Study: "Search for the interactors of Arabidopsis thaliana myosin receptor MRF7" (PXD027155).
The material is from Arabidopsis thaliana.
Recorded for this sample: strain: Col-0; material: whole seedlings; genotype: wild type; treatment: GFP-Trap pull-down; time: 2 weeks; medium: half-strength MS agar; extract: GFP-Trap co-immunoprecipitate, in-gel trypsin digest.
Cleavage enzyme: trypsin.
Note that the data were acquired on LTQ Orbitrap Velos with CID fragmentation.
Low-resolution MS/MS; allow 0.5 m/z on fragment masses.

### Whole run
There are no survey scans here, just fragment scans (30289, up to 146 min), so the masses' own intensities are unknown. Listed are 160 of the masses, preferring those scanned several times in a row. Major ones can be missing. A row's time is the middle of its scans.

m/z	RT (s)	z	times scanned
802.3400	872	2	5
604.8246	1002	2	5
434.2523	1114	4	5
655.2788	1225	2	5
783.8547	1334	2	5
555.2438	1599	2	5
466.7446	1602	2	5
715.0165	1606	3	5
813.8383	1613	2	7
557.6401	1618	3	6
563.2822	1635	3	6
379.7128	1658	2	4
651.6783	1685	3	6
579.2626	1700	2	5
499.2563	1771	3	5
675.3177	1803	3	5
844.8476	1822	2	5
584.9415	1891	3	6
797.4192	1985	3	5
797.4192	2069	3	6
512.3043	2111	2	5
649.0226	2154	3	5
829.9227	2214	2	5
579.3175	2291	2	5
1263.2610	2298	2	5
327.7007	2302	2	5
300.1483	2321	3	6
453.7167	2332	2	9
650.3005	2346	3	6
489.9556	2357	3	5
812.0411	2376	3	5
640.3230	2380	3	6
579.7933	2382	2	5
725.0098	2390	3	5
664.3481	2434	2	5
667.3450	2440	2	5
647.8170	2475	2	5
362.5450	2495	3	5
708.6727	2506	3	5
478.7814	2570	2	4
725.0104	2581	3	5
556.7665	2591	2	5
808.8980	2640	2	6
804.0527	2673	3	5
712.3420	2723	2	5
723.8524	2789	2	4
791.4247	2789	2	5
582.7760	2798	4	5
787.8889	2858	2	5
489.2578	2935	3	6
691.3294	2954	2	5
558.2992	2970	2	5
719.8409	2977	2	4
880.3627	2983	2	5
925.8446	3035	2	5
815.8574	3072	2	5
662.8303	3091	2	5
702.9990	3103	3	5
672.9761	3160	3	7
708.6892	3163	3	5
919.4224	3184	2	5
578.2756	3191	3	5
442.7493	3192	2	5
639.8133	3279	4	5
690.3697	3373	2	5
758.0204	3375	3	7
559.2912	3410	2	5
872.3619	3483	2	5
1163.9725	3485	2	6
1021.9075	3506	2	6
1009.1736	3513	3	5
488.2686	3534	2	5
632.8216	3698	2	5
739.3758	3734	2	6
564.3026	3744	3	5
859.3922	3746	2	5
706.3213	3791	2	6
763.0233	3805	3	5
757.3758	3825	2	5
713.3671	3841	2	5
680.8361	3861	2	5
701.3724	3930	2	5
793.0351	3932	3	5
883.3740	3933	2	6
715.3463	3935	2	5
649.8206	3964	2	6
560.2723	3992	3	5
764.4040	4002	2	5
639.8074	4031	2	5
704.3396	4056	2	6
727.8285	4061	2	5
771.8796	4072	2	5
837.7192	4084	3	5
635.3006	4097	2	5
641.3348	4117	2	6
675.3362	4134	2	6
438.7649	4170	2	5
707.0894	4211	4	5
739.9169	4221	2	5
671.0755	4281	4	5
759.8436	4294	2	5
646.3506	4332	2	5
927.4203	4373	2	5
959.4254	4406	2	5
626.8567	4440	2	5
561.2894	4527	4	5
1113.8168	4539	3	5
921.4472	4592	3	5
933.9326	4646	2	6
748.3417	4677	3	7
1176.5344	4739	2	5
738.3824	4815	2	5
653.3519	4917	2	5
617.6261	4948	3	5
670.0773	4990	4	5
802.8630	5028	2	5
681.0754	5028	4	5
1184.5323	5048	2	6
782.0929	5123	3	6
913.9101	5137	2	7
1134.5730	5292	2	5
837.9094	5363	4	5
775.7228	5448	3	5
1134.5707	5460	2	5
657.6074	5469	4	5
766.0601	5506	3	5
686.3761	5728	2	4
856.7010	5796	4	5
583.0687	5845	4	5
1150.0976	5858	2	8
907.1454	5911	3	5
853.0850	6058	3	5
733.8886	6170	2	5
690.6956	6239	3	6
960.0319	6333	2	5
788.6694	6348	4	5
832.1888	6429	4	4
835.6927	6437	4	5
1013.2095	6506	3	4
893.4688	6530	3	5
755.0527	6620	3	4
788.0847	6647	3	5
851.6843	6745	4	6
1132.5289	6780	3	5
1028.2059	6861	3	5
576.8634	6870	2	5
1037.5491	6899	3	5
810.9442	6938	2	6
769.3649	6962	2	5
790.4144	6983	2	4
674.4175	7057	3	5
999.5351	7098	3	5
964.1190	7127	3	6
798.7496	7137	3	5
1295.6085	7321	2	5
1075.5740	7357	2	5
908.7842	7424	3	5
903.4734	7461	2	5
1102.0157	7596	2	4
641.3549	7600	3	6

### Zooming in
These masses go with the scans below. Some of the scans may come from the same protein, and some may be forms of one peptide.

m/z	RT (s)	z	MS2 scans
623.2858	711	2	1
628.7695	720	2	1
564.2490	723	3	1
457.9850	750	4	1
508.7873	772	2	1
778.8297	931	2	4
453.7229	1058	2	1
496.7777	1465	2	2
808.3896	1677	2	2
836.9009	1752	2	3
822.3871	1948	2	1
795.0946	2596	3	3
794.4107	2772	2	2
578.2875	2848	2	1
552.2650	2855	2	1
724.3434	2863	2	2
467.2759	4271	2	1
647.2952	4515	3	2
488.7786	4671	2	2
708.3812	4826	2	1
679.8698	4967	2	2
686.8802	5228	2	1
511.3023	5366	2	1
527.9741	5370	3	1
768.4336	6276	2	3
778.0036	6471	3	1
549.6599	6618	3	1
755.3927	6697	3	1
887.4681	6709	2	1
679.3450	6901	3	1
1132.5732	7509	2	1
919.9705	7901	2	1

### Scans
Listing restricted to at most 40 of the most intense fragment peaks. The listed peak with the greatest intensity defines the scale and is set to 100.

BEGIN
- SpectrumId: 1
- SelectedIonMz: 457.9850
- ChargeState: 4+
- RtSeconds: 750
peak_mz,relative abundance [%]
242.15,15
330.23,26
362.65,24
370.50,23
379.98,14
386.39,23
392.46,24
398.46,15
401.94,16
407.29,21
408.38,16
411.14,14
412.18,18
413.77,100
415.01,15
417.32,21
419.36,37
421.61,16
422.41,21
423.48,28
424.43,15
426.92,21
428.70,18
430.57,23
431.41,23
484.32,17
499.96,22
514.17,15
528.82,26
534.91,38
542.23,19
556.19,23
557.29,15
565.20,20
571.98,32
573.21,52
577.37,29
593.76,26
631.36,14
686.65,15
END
Possible peptides:
1. VKDDDEKAPLSM[+15.9949]THVK 0.98
Assigned peaks: {"484.32": "y4", "631.36": "y5", "686.65": "y12²⁺", "534.91": "y14³⁺", "573.21": "b5", "499.96": "b9²⁺"}

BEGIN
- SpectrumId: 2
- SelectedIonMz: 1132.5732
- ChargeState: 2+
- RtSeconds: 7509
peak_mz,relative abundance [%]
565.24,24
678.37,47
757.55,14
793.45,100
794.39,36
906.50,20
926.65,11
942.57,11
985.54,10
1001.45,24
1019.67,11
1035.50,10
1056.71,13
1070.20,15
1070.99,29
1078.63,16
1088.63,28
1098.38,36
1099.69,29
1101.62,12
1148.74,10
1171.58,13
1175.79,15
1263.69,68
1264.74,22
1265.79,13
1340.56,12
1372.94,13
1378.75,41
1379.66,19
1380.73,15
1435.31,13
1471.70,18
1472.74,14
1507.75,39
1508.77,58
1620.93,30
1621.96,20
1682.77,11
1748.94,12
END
Possible peptides:
1. LSEVSQLEDFPLIDLSSTDR 0.99
Assigned peaks: {"565.24": "y5", "678.37": "y6", "793.45": "y7", "906.50": "y8", "1019.67": "y9", "1263.69": "y11", "1378.75": "y12", "1507.75": "y13", "1620.93": "y14", "1748.94": "y15", "757.55": "b7", "1001.45": "b9", "1148.74": "b10", "1471.70": "b13", "1340.56": "b12-H2O", "1682.77": "b15-NH3", "794.39": "y7 isotope", "1264.74": "y11 isotope", "1379.66": "y12 isotope", "1472.74": "b13 isotope", "1621.96": "y14 isotope"}

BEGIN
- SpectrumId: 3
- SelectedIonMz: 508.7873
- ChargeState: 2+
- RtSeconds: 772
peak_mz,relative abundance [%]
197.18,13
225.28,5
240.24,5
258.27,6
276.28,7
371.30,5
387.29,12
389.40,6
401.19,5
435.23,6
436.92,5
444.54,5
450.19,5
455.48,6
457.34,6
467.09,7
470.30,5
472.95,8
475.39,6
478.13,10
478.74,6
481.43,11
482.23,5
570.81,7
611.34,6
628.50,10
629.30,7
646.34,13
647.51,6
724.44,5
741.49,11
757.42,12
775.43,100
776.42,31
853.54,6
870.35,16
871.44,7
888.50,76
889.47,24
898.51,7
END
Possible peptides:
1. KIEEQLEK 0.90
Assigned peaks: {"276.28": "y2", "389.40": "y3", "646.34": "y5", "775.43": "y6", "888.50": "y7", "628.50": "b5", "741.49": "b6", "870.35": "b7", "258.27": "y2-H2O", "757.42": "y6-H2O", "225.28": "b2-NH3", "611.34": "b5-NH3", "724.44": "b6-NH3", "853.54": "b7-NH3", "647.51": "y5 isotope", "776.42": "y6 isotope", "889.47": "y7 isotope"}

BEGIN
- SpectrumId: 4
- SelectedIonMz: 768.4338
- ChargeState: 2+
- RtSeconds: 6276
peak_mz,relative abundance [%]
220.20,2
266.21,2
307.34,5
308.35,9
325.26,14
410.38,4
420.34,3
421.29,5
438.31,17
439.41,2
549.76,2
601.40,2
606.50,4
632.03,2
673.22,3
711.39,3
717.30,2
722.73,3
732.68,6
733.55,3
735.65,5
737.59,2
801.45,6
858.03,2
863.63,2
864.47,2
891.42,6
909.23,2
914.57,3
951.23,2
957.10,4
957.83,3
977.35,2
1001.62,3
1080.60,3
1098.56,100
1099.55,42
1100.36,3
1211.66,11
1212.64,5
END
Possible peptides:
1. NPLLPSIQQLADAR 0.99
Assigned peaks: {"801.45": "y7", "914.57": "y8", "1001.62": "y9", "1098.56": "y10", "1211.66": "y11", "606.50": "y11²⁺", "711.39": "y13²⁺", "325.26": "b3", "438.31": "b4", "863.63": "b8", "1080.60": "y10-H2O", "307.34": "b3-H2O", "308.35": "b3-NH3", "420.34": "b4-H2O", "421.29": "b4-NH3", "410.38": "a4", "439.41": "b4 isotope", "1099.55": "y10 isotope", "1212.64": "y11 isotope"}

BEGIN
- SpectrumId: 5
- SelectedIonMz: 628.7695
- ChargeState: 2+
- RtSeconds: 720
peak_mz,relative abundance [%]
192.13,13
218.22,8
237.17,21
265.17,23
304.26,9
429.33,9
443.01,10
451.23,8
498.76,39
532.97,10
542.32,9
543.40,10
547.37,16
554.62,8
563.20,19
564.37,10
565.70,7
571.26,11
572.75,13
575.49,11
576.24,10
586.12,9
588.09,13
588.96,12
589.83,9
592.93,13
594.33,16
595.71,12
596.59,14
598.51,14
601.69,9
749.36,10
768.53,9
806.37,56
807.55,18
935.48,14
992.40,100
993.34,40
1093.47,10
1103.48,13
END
Possible peptides:
1. YTGEGE[+57.0215]SEEAK 0.60
2. YTGEGESE[+57.0215]EAK 0.10
3. YTGEGESEE[+57.0215]AK 0.05
Same sequence; the site is what is uncertain.
Assigned peaks under the best match: {"218.22": "y2", "563.20": "y5", "749.36": "y6", "806.37": "y7", "935.48": "y8", "992.40": "y9", "1093.47": "y10", "547.37": "y10²⁺", "265.17": "b2", "451.23": "b4", "304.26": "b3-H2O", "237.17": "a2", "807.55": "y7 isotope", "993.34": "y9 isotope"}

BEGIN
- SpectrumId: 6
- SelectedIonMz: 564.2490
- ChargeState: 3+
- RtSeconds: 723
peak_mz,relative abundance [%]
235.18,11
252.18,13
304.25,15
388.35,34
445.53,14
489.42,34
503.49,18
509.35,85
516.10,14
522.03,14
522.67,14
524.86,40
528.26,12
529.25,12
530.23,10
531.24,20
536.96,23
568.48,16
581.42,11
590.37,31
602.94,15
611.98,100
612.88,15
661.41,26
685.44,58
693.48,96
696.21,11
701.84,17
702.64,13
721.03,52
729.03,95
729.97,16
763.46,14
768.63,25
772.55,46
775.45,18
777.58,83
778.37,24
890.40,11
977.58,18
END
Possible peptides:
1. M[+15.9949]SAM[+31.9898]SSASDNASDLKK 0.90
Assigned peaks: {"388.35": "y3", "503.49": "y4", "252.18": "y4²⁺", "590.37": "y5", "661.41": "y6", "775.45": "y7", "890.40": "y8", "977.58": "y9", "489.42": "y9²⁺", "524.86": "y10²⁺", "568.48": "y11²⁺", "611.98": "y12²⁺", "693.48": "y13²⁺", "729.03": "y14²⁺", "772.55": "y15²⁺", "235.18": "b2", "602.94": "y12-H2O²⁺", "763.46": "y15-H2O²⁺", "696.21": "b7-H2O", "528.26": "a5"}

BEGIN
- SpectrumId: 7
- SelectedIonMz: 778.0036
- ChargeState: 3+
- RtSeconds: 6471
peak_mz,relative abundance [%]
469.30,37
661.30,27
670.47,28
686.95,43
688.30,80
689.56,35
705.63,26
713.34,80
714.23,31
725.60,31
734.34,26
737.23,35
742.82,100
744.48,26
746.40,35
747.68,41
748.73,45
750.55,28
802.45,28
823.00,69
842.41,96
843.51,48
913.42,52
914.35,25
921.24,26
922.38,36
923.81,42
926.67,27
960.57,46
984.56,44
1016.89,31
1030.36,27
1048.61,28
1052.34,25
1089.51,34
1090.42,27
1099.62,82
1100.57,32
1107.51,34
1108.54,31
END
Possible peptides:
1. GEIC[+57.0215]DINGTC[+71.0371]VDAAEDEFFR 0.70
Assigned peaks: {"469.30": "y3", "713.34": "y5", "842.41": "y6", "913.42": "y7", "984.56": "y8", "1099.62": "y9", "686.95": "y11²⁺", "823.00": "y14²⁺", "1016.89": "y17²⁺", "688.30": "b6", "802.45": "b7", "960.57": "b9", "714.23": "y5 isotope", "843.51": "y6 isotope", "914.35": "y7 isotope", "1100.57": "y9 isotope"}

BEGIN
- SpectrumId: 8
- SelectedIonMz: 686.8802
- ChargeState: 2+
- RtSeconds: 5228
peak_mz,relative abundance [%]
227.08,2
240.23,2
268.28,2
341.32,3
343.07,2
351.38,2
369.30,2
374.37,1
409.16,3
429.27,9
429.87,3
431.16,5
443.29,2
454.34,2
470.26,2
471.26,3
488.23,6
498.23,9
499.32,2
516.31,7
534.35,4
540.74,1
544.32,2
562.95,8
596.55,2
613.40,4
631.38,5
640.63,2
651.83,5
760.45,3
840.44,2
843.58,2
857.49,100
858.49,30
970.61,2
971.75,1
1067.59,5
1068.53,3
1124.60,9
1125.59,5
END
Possible peptides:
1. FTGPIPESIGNIK 0.99
Assigned peaks: {"431.16": "y4", "544.32": "y5", "631.38": "y6", "760.45": "y7", "857.49": "y8", "429.27": "y8²⁺", "970.61": "y9", "1067.59": "y10", "534.35": "y10²⁺", "1124.60": "y11", "562.95": "y11²⁺", "516.31": "b5", "840.44": "y8-NH3", "498.23": "b5-H2O", "488.23": "a5", "858.49": "y8 isotope", "971.75": "y9 isotope", "1068.53": "y10 isotope", "1125.59": "y11 isotope"}

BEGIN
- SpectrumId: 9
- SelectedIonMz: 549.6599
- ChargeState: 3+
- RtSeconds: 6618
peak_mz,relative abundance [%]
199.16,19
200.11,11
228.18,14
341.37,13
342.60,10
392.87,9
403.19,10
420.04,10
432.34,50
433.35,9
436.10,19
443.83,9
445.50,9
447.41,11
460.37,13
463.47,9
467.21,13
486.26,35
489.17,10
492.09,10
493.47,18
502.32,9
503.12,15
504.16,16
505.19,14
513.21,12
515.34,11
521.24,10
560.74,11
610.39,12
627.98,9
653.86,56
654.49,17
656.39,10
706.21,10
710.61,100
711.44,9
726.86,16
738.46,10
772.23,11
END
Possible peptides:
1. NLLSVAYKNVIGSLR 0.99
Assigned peaks: {"432.34": "y4", "443.83": "y8²⁺", "560.74": "y10²⁺", "610.39": "y11²⁺", "653.86": "y12²⁺", "710.61": "y13²⁺", "228.18": "b2", "341.37": "b3", "445.50": "b8²⁺", "502.32": "b9²⁺", "433.35": "y4 isotope"}

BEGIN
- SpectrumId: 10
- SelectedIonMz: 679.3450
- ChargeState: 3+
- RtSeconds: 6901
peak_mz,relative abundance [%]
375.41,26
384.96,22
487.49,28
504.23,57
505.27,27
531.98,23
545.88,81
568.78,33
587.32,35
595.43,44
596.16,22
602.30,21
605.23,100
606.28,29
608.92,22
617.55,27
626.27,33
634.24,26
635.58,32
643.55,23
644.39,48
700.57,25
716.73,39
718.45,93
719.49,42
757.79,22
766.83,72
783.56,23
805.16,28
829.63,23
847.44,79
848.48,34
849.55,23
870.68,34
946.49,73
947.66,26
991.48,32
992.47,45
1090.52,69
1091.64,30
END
Possible peptides:
1. QVM[+15.9949]ETLTGDVVELTEDIK 0.90
Assigned peaks: {"718.45": "y6", "847.44": "y7", "946.49": "y8", "991.48": "b9", "1090.52": "b10", "545.88": "b10²⁺", "595.43": "b11²⁺", "487.49": "b9-H2O²⁺", "504.23": "y4 or b4", "605.23": "b5 or y5", "716.73": "y13²⁺ or b13²⁺", "757.79": "b14-H2O²⁺ or y14-H2O²⁺", "766.83": "y14²⁺ or b14²⁺", "719.49": "y6 isotope", "848.48": "y7 isotope", "947.66": "y8 isotope", "1091.64": "b10 isotope"}

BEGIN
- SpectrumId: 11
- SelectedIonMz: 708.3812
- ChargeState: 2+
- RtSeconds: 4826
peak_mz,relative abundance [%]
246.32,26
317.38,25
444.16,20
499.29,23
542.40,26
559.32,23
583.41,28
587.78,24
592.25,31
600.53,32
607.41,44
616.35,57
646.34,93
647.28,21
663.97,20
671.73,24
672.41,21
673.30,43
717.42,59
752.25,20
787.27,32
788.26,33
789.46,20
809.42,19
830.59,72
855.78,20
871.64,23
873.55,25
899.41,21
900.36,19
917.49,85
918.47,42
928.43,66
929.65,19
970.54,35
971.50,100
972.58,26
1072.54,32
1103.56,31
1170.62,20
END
Possible peptides:
1. ALQE[+57.0215]SLASELAAR 0.90
Assigned peaks: {"246.32": "y2", "317.38": "y3", "559.32": "y5", "646.34": "y6", "717.42": "y7", "830.59": "y8", "917.49": "y9", "1103.56": "y10", "616.35": "y11²⁺", "673.30": "y12²⁺", "499.29": "b4", "1170.62": "b11", "542.40": "y5-NH3", "663.97": "y12-H2O²⁺", "647.28": "y6 isotope", "918.47": "y9 isotope"}

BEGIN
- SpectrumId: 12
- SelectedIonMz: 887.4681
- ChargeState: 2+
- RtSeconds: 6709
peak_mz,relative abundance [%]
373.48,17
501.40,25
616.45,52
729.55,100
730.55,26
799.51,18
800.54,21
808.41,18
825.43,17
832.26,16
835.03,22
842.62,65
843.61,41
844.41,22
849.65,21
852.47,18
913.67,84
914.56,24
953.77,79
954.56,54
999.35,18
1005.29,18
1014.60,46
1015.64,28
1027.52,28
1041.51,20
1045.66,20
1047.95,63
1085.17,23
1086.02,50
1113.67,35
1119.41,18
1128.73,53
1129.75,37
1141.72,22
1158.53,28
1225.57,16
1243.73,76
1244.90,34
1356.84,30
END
Possible peptides:
1. ASSGDLDNTAIIDQILK 0.99
Assigned peaks: {"373.48": "y3", "501.40": "y4", "616.45": "y5", "729.55": "y6", "842.62": "y7", "913.67": "y8", "1014.60": "y9", "1128.73": "y10", "1243.73": "y11", "1356.84": "y12", "808.41": "y15²⁺", "1045.66": "b11", "1158.53": "b12", "799.51": "y15-H2O²⁺", "1027.52": "b11-H2O", "730.55": "y6 isotope", "843.61": "y7 isotope", "914.56": "y8 isotope", "1015.64": "y9 isotope", "1129.75": "y10 isotope", "1244.90": "y11 isotope"}

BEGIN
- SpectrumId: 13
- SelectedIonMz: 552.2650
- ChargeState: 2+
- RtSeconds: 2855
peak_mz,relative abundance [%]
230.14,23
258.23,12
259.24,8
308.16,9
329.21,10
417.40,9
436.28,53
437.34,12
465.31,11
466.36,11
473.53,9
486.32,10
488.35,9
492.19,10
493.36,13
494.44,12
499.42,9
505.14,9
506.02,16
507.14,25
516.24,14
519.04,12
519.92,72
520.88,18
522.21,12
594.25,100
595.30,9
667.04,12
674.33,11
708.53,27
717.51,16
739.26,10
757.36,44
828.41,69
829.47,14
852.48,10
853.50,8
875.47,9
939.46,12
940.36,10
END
Possible peptides:
1. QFAYSC[+57.0215]ISK 0.99
Assigned peaks: {"507.14": "y4", "594.25": "y5", "757.36": "y6", "828.41": "y7", "488.35": "y8²⁺", "258.23": "b2-H2O", "492.19": "b4-H2O", "739.26": "b6-H2O", "852.48": "b7-H2O", "939.46": "b8-H2O", "329.21": "b3-H2O or y3-H2O", "595.30": "y5 isotope", "829.47": "y7 isotope"}

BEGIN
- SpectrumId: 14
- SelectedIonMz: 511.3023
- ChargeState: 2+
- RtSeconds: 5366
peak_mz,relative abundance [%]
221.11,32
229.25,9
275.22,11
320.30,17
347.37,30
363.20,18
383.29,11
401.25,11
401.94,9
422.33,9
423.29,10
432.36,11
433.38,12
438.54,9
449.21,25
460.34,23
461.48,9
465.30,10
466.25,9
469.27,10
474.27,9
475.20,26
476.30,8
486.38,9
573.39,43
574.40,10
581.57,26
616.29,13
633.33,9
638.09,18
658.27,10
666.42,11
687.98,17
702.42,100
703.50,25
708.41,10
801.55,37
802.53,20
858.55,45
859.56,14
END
Possible peptides:
1. YGVELLSIK 0.99
Assigned peaks: {"347.37": "y3", "460.34": "y4", "573.39": "y5", "702.42": "y6", "801.55": "y7", "401.25": "y7²⁺", "858.55": "y8", "221.11": "b2", "320.30": "b3", "449.21": "b4", "461.48": "y4 isotope", "574.40": "y5 isotope", "703.50": "y6 isotope", "802.53": "y7 isotope", "859.56": "y8 isotope"}

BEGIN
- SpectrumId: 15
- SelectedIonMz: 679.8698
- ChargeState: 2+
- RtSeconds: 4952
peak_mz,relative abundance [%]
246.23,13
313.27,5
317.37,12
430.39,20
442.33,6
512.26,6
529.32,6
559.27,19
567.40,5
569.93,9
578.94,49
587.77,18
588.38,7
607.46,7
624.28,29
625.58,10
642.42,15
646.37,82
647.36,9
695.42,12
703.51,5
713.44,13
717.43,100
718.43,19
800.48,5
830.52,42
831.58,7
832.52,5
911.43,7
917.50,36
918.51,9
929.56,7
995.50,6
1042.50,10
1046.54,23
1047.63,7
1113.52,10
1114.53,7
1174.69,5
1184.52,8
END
Compared with scan 11, the neutral mass is about 57.02 Da lighter. Recurring here: that scan's y2, y3, y5, y6, y7, y8 and y9. Shifted by that mass, divided by the ion's charge: scan 11's b4 to 442.33, b11 to 1113.52, y10 to 1046.54, y11²⁺ to 587.77.
Possible peptides:
1. ALQESLASELAAR 0.99
Assigned peaks: {"246.23": "y2", "317.37": "y3", "430.39": "y4", "559.27": "y5", "646.37": "y6", "717.43": "y7", "830.52": "y8", "917.50": "y9", "1046.54": "y10", "1174.69": "y11", "587.77": "y11²⁺", "313.27": "b3", "442.33": "b4", "529.32": "b5", "642.42": "b6", "713.44": "b7", "800.48": "b8", "929.56": "b9", "1042.50": "b10", "1113.52": "b11", "1184.52": "b12", "578.94": "y11-H2O²⁺", "512.26": "b5-NH3", "624.28": "b6-H2O", "695.42": "b7-H2O", "911.43": "b9-H2O", "647.36": "y6 isotope", "718.43": "y7 isotope", "831.58": "y8 isotope", "918.51": "y9 isotope", "1047.63": "y10 isotope", "1114.53": "b11 isotope"}

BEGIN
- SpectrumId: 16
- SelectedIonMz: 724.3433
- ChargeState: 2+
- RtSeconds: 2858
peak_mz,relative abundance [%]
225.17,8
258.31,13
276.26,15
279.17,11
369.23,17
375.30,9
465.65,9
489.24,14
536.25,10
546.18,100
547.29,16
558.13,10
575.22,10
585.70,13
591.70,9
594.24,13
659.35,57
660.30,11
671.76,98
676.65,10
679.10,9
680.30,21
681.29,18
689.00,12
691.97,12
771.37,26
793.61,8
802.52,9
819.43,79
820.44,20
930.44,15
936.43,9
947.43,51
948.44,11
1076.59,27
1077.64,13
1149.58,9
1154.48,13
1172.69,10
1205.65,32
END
Possible peptides:
1. EIEEQC[+57.0215]LGNVEK 0.99
Assigned peaks: {"276.26": "y2", "375.30": "y3", "489.24": "y4", "546.18": "y5", "659.35": "y6", "819.43": "y7", "947.43": "y8", "1076.59": "y9", "1205.65": "y10", "1172.69": "b10", "930.44": "y8-NH3", "225.17": "b2-H2O", "771.37": "b6-H2O", "1154.48": "b10-H2O", "547.29": "y5 isotope", "660.30": "y6 isotope", "820.44": "y7 isotope", "948.44": "y8 isotope", "1077.64": "y9 isotope"}

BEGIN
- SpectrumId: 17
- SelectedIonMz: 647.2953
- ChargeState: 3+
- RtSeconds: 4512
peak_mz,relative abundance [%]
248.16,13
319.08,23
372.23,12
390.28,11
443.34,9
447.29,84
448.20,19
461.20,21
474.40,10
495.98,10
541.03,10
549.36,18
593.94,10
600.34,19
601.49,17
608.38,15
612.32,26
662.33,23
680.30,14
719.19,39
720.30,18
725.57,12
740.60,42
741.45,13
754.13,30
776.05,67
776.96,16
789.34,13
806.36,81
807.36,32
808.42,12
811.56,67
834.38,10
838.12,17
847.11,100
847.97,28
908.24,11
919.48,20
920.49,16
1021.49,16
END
Possible peptides: unassigned

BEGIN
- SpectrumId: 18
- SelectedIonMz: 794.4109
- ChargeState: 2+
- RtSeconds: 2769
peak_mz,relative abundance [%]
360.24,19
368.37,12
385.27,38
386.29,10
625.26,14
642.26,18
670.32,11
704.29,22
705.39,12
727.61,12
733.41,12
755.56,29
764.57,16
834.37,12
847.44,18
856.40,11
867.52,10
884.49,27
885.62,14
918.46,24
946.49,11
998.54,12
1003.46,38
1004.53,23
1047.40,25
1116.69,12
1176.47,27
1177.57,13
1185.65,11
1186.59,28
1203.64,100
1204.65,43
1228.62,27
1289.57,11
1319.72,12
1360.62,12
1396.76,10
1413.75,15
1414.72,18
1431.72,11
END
Possible peptides:
1. RLDSIGLENTEANR 0.99
Assigned peaks: {"360.24": "y3", "704.29": "y6", "946.49": "y8", "1003.46": "y9", "1116.69": "y10", "1203.64": "y11", "1431.72": "y13", "385.27": "b3", "642.26": "b6", "755.56": "b7", "884.49": "b8", "998.54": "b9", "1228.62": "b11", "1413.75": "b13", "1185.65": "y11-H2O", "1186.59": "y11-NH3", "1414.72": "y13-NH3", "368.37": "b3-NH3", "867.52": "b8-NH3", "1396.76": "b13-NH3", "386.29": "b3 isotope", "705.39": "y6 isotope", "885.62": "b8 isotope", "1004.53": "y9 isotope", "1204.65": "y11 isotope"}

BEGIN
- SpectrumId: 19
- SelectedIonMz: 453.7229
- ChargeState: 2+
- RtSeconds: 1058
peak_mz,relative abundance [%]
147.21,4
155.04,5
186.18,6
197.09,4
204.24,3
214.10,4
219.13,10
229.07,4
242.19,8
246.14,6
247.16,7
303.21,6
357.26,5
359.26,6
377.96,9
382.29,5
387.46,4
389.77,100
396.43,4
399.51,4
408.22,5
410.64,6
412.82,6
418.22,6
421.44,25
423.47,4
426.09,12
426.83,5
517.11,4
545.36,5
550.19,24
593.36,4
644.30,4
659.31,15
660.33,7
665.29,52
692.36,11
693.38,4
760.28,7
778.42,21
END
Possible peptides:
1. QIDDC[+57.0215]KK 0.95
Assigned peaks: {"147.21": "y1", "550.19": "y4", "665.29": "y5", "778.42": "y6", "389.77": "y6²⁺", "242.19": "b2", "357.26": "b3", "760.28": "b6", "418.22": "y3-NH3", "214.10": "a2"}

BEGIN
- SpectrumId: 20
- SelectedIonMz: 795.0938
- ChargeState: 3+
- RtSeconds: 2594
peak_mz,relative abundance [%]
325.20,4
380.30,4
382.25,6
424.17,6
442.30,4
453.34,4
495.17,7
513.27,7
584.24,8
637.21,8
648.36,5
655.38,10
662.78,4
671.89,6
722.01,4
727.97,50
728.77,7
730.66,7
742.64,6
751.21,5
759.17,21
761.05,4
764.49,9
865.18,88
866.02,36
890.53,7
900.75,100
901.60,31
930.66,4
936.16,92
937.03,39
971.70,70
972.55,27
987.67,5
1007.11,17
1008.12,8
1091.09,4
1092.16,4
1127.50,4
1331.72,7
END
Possible peptides:
1. DSPAAAAAPD[+57.0215]GATATKPKPPPIGPK 0.30
2. DSPAAAAAPDGATATKPK[+57.0215]PPPIGPK 0.05
Same sequence; the site is what is uncertain.
Assigned peaks under the best match: {"930.66": "y9", "1331.72": "y13", "730.66": "y15²⁺", "865.18": "y17²⁺", "900.75": "y18²⁺", "936.16": "y19²⁺", "971.70": "y20²⁺", "1007.11": "y21²⁺", "671.89": "y21³⁺", "1091.09": "y23²⁺", "442.30": "b5", "513.27": "b6", "584.24": "b7", "655.38": "b8", "424.17": "b5-H2O", "495.17": "b6-H2O", "637.21": "b8-H2O"}

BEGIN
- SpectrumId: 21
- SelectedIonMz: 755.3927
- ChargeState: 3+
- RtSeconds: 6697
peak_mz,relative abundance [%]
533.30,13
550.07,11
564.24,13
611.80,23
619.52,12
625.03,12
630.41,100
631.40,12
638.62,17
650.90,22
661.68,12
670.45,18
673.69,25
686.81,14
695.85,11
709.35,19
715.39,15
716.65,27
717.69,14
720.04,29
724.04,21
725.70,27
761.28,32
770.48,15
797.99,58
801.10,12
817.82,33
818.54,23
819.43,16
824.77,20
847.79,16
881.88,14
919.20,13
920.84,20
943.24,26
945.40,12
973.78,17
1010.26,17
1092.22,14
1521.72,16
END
Possible peptides:
1. AGVPVFVYSGDQDSVIPLTGSR 0.90
Assigned peaks: {"533.30": "y5", "630.41": "y6", "716.65": "y14²⁺", "797.99": "y15²⁺", "847.79": "y16²⁺", "670.45": "b7", "1521.72": "b15", "761.28": "b15²⁺", "817.82": "b16²⁺", "973.78": "b19²⁺", "1010.26": "y19-H2O²⁺", "631.40": "y6 isotope"}

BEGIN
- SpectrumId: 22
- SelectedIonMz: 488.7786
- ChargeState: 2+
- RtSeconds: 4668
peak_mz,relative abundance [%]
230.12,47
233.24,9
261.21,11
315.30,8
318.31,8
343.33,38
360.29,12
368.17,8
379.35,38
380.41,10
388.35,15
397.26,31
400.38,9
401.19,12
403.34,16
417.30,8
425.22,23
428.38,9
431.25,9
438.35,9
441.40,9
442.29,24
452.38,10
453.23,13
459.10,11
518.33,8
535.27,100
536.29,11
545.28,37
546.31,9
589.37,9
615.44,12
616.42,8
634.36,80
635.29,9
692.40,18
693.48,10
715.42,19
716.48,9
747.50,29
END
Possible peptides:
1. DNLVFLQK 0.99
Assigned peaks: {"388.35": "y3", "535.27": "y4", "634.36": "y5", "747.50": "y6", "230.12": "b2", "343.33": "b3", "442.29": "b4", "589.37": "b5", "518.33": "y4-NH3", "425.22": "b4-NH3", "315.30": "a3", "536.29": "y4 isotope", "635.29": "y5 isotope"}

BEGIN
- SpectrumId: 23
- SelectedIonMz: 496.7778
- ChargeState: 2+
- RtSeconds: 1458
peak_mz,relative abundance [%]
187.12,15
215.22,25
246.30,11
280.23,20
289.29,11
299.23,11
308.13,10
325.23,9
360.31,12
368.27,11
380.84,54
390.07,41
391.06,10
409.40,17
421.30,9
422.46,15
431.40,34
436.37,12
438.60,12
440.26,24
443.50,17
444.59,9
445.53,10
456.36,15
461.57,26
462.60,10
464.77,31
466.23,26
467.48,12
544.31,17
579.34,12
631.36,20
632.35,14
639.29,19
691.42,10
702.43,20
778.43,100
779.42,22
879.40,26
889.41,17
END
Possible peptides:
1. ITSM[+15.9949]LNAVK 0.99
Assigned peaks: {"246.30": "y2", "431.40": "y4", "691.42": "y6", "778.43": "y7", "390.07": "y7²⁺", "879.40": "y8", "440.26": "y8²⁺", "215.22": "b2", "299.23": "y3-H2O", "380.84": "y7-H2O²⁺", "187.12": "a2", "544.31": "y5 or b5-H2O", "779.42": "y7 isotope"}

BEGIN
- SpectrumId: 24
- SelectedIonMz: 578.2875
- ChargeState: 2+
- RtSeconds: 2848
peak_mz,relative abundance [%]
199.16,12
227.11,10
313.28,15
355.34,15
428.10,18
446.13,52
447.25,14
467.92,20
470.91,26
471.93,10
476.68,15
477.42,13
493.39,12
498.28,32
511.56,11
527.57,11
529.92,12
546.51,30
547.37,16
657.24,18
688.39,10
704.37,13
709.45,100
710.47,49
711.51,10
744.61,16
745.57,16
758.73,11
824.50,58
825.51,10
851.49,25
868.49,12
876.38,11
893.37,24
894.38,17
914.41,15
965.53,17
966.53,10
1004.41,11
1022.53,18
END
Possible peptides:
1. SSSSPTSAYLR 0.90
Assigned peaks: {"446.13": "b5", "868.49": "b9", "876.38": "y8-H2O", "428.10": "b5-H2O", "447.25": "b5 isotope"}

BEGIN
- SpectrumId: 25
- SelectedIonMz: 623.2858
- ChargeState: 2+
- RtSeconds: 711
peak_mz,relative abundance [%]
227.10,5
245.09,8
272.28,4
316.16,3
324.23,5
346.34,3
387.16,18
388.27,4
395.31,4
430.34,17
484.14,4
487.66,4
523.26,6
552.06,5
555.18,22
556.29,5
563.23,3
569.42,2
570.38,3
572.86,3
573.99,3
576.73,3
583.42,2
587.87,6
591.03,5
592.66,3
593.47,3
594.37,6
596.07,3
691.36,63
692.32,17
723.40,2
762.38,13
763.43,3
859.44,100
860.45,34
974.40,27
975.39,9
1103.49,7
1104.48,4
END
Possible peptides:
1. AAEDPAPASSSS[+27.9949]K 0.25
2. AAEDPAPAS[+27.9949]SSSK 0.20
3. AAEDPAPASS[+27.9949]SSK 0.20
4. AAEDPAPASSS[+27.9949]SK 0.20
Same sequence; the site is what is uncertain.
Assigned peaks under the best match: {"523.26": "y5", "594.37": "y6", "691.36": "y7", "346.34": "y7²⁺", "762.38": "y8", "859.44": "y9", "430.34": "y9²⁺", "974.40": "y10", "487.66": "y10²⁺", "1103.49": "y11", "587.87": "y12²⁺", "272.28": "b3", "387.16": "b4", "484.14": "b5", "555.18": "b6", "723.40": "b8", "245.09": "y2-NH3", "388.27": "b4 isotope", "556.29": "b6 isotope", "692.32": "y7 isotope", "763.43": "y8 isotope", "860.45": "y9 isotope", "975.39": "y10 isotope", "1104.48": "y11 isotope"}

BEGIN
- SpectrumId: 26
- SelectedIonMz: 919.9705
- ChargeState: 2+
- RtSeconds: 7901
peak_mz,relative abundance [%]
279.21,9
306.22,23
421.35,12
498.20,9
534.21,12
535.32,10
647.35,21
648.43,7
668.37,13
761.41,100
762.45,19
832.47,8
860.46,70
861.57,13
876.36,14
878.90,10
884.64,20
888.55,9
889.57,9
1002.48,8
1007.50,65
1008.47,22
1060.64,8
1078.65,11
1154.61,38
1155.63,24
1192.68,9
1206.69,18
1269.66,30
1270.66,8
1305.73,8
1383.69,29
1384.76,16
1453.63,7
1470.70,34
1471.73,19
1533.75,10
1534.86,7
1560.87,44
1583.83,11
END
Possible peptides:
1. ATVFDVGFNQLTGPIPY 0.65
Assigned peaks: {"279.21": "y2", "647.35": "y6", "888.55": "y8", "1002.48": "y9", "1206.69": "y11", "1305.73": "y12", "534.21": "b5", "1192.68": "b11", "1560.87": "b15", "648.43": "y6 isotope"}

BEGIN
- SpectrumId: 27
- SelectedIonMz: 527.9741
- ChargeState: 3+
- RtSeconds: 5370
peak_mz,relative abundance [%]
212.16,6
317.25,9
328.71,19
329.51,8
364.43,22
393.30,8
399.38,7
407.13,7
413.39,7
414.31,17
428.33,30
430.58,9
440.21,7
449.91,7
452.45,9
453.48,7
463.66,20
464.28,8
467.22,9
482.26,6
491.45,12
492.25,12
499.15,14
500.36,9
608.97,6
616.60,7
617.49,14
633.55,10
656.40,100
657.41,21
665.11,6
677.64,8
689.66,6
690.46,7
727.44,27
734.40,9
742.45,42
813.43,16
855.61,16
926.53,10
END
Possible peptides:
1. NRDIVKEALEPLGK 0.99
Assigned peaks: {"317.25": "y3", "414.31": "y4", "656.40": "y6", "328.71": "y6²⁺", "727.44": "y7", "364.43": "y7²⁺", "734.40": "y13²⁺", "499.15": "b4", "855.61": "b7", "428.33": "b7²⁺", "926.53": "b8", "463.66": "b8²⁺", "633.55": "b11²⁺", "482.26": "b4-NH3", "657.41": "y6 isotope"}

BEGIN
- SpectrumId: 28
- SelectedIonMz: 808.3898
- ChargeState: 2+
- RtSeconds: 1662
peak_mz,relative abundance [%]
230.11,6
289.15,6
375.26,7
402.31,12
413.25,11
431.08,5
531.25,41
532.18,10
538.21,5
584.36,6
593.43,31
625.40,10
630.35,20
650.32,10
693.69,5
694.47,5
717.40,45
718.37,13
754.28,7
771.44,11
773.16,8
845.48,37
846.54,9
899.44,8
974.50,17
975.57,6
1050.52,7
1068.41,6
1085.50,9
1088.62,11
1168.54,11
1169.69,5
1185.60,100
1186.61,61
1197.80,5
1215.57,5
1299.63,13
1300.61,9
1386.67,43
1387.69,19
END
Possible peptides:
1. TQSNPNEQSVELNR 0.99
Assigned peaks: {"402.31": "y3", "531.25": "y4", "630.35": "y5", "717.40": "y6", "845.48": "y7", "974.50": "y8", "1088.62": "y9", "1185.60": "y10", "593.43": "y10²⁺", "1299.63": "y11", "650.32": "y11²⁺", "1386.67": "y12", "230.11": "b2", "431.08": "b4", "771.44": "b7", "899.44": "b8", "1085.50": "b10", "1168.54": "y10-NH3", "584.36": "y10-H2O²⁺", "413.25": "b4-H2O", "625.40": "b6-NH3", "754.28": "b7-NH3", "1068.41": "b10-NH3", "532.18": "y4 isotope", "718.37": "y6 isotope", "846.54": "y7 isotope", "975.57": "y8 isotope", "1169.69": "y10-NH3 isotope", "1186.61": "y10 isotope", "1300.61": "y11 isotope", "1387.69": "y12 isotope"}

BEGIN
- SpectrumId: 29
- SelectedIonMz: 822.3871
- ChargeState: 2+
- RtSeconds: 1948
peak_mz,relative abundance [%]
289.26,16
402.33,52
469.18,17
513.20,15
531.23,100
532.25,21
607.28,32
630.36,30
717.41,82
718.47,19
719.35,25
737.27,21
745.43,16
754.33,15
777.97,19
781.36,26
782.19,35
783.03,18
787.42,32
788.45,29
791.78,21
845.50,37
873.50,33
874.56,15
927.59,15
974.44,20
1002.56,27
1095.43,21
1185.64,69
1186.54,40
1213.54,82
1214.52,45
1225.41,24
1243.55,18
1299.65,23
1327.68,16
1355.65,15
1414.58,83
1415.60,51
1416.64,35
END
Compared with scan 28, the neutral mass is about 27.99 Da heavier. Shared peaks include that scan's y3, y4, y5, y6, y7, y8, y10 and y11. Shifted by that mass: scan 28's y12 to 1414.58.
Possible peptides:
1. TQS[+27.9949]NPNEQSVELNR 0.55
2. TQSNPNEQS[+27.9949]VELNR 0.05
Same sequence; the site is what is uncertain.
Assigned peaks under the best match: {"289.26": "y2", "402.33": "y3", "531.23": "y4", "630.36": "y5", "717.41": "y6", "845.50": "y7", "974.44": "y8", "1185.64": "y10", "1299.65": "y11", "1414.58": "y12", "1355.65": "b12", "781.36": "b7-H2O", "1095.43": "b10-H2O", "1327.68": "a12", "532.25": "y4 isotope", "718.47": "y6 isotope", "1186.54": "y10 isotope", "1415.60": "y12 isotope"}

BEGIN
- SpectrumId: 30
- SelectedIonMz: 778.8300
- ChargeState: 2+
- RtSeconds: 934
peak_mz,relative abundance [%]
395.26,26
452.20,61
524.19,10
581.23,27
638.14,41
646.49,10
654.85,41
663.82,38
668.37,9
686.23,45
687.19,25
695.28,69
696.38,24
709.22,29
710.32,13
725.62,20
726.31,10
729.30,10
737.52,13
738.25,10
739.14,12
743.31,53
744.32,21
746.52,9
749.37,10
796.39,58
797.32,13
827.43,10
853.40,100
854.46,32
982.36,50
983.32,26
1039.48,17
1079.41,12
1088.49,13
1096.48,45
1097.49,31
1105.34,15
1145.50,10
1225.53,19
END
Possible peptides:
1. ETTENE[+57.0215]SANEGYR 0.35
2. ETTENESANE[+57.0215]GYR 0.15
Same sequence; the site is what is uncertain.
Assigned peaks under the best match: {"395.26": "y3", "524.19": "y4", "638.14": "y5", "709.22": "y6", "796.39": "y7", "982.36": "y8", "1096.48": "y9", "1225.53": "y10", "663.82": "y11²⁺", "1079.41": "y9-NH3", "743.31": "b6-H2O", "1145.50": "b10-NH3", "710.32": "y6 isotope", "797.32": "y7 isotope", "983.32": "y8 isotope", "1097.49": "y9 isotope"}

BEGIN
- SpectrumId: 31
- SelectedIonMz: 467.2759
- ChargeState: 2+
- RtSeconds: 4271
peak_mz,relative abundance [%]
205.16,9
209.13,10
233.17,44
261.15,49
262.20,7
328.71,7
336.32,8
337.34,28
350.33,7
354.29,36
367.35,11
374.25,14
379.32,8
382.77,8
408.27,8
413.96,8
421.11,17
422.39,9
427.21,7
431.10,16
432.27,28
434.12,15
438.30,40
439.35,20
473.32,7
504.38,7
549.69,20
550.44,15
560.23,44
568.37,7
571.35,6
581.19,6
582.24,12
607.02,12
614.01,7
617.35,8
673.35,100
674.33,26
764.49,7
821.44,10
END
Possible peptides:
1. LFLEGLNK 0.75
2. FLEIGNLK 0.20
More than one sequence is compatible with the scan.
Assigned peaks under the best match: {"431.10": "y4", "560.23": "y5", "673.35": "y6", "337.34": "y6²⁺", "233.17": "a2", "261.15": "y2 or b2", "374.25": "y3 or b3", "674.33": "y6 isotope"}

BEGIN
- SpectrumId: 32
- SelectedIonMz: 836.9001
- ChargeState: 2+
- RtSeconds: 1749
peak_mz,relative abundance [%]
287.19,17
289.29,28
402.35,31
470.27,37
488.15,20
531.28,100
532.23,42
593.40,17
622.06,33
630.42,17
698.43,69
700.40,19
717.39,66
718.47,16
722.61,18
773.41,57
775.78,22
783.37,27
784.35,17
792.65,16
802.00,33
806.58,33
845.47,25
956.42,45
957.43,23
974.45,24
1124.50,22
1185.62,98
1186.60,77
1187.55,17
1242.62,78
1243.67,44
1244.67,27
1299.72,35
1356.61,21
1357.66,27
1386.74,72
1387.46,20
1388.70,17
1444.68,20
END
Relative to scan 28, the neutral mass is about 57.02 Da heavier. The peaks in common include that scan's y5, y6, y7, y8, y10, y10²⁺, y11 and y12. Shifted by that mass: scan 28's b2 to 287.19, b4 to 488.15, b8 to 956.42.
Possible peptides:
1. [+57.0215]-TQSNPNEQSVELNR 0.65
Assigned peaks: {"289.29": "y2", "402.35": "y3", "531.28": "y4", "630.42": "y5", "717.39": "y6", "845.47": "y7", "974.45": "y8", "1185.62": "y10", "593.40": "y10²⁺", "1299.72": "y11", "1386.74": "y12", "287.19": "b2", "488.15": "b4", "956.42": "b8", "700.40": "y6-NH3", "470.27": "b4-H2O", "1124.50": "b10-H2O", "532.23": "y4 isotope", "718.47": "y6 isotope", "957.43": "b8 isotope", "1186.60": "y10 isotope"}

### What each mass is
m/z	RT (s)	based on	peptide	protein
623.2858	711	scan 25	AAEDPAPASSSS[+27.9949]K (site uncertain)	PSAE1
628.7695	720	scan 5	YTGEGE[+57.0215]SEEAK (uncertain)	FBA2 (or a close relative), if the peptide is right
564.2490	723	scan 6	M[+15.9949]SAM[+31.9898]SSASDNASDLKK	ATPC1
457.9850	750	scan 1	VKDDDEKAPLSM[+15.9949]THVK	CYP706A1
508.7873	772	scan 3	KIEEQLEK	-
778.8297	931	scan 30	ETTENE[+57.0215]SANEGYR (only a guess)	psbA, if the peptide is right
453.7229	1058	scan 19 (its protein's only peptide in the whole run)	QIDDC[+57.0215]KK	histidine kinase (A0A5S9W490) (rests on one peptide)
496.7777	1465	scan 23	ITSM[+15.9949]LNAVK	At3g28290
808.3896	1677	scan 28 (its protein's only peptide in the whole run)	TQSNPNEQSVELNR	psbL (rests on one peptide)
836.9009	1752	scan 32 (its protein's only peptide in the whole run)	[+57.0215]-TQSNPNEQSVELNR (uncertain)	psbL, if the peptide is right (rests on one peptide)
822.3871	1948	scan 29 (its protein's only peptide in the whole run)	TQS[+27.9949]NPNEQSVELNR (uncertain)	psbL, if the peptide is right (rests on one peptide)
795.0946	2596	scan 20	DSPAAAAAPD[+57.0215]GATATKPKPPPIGPK (only a guess)	PSAE1, if the peptide is right
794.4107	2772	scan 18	RLDSIGLENTEANR	FBA2
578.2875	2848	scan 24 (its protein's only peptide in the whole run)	SSSSPTSAYLR	Uncharacterized protein (A0A654EIH7) (rests on one peptide)
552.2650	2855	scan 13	QFAYSC[+57.0215]ISK	ATP4
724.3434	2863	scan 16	EIEEQC[+57.0215]LGNVEK	Pinin/SDK/MemA protein domain-containing protein (A0A654E9Y9)
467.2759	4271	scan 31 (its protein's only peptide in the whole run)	LFLEGLNK (uncertain)	Duplicated homeodomain-like superfamily protein (Q9M0P7), if the peptide is right (rests on one peptide)
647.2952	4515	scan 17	unassigned	-
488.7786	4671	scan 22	DNLVFLQK	SCPL46
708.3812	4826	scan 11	ALQE[+57.0215]SLASELAAR	ATPC1
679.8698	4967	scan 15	ALQESLASELAAR	ATPC1
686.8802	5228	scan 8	FTGPIPESIGNIK	Leucine-rich repeat (LRR) family protein (A0A654EST8)
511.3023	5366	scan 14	YGVELLSIK	SSL4
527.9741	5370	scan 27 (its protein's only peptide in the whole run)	NRDIVKEALEPLGK	ISS1 (rests on one peptide)
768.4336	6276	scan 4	NPLLPSIQQLADAR	HDA14
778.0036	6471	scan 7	GEIC[+57.0215]DINGTC[+71.0371]VDAAEDEFFR (uncertain)	ATPC1, if the peptide is right
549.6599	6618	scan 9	NLLSVAYKNVIGSLR	GRF8 (or a close relative)
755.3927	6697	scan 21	AGVPVFVYSGDQDSVIPLTGSR	SCPL46
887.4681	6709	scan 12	ASSGDLDNTAIIDQILK	OOP (or a close relative)
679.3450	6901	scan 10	QVM[+15.9949]ETLTGDVVELTEDIK	At3g28290
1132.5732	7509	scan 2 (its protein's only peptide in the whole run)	LSEVSQLEDFPLIDLSSTDR	DMR6 (rests on one peptide)
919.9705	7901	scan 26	ATVFDVGFNQLTGPIPY (uncertain)	Leucine-rich repeat (LRR) family protein (A0A654EST8), if the peptide is right

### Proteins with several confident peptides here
- Scans 6, 11 and 15: 2 peptides of ATP synthase gamma chain 1, chloroplastic (ATPC1, Q01908). These scans cover residues 316-344 of its 373 residues. Scan 7 may belong here too.
- Scans 10 and 23: 2 peptides of UPF0496 protein At3g28290 (At3g28290, P0DI78). These scans cover residues 317-325 and 339-356 of its 385 residues.
- Scans 21 and 22: 2 peptides of Serine carboxypeptidase-like 46 (SCPL46, Q8VY01). These scans cover residues 153-160 and 369-390 of its 465 residues.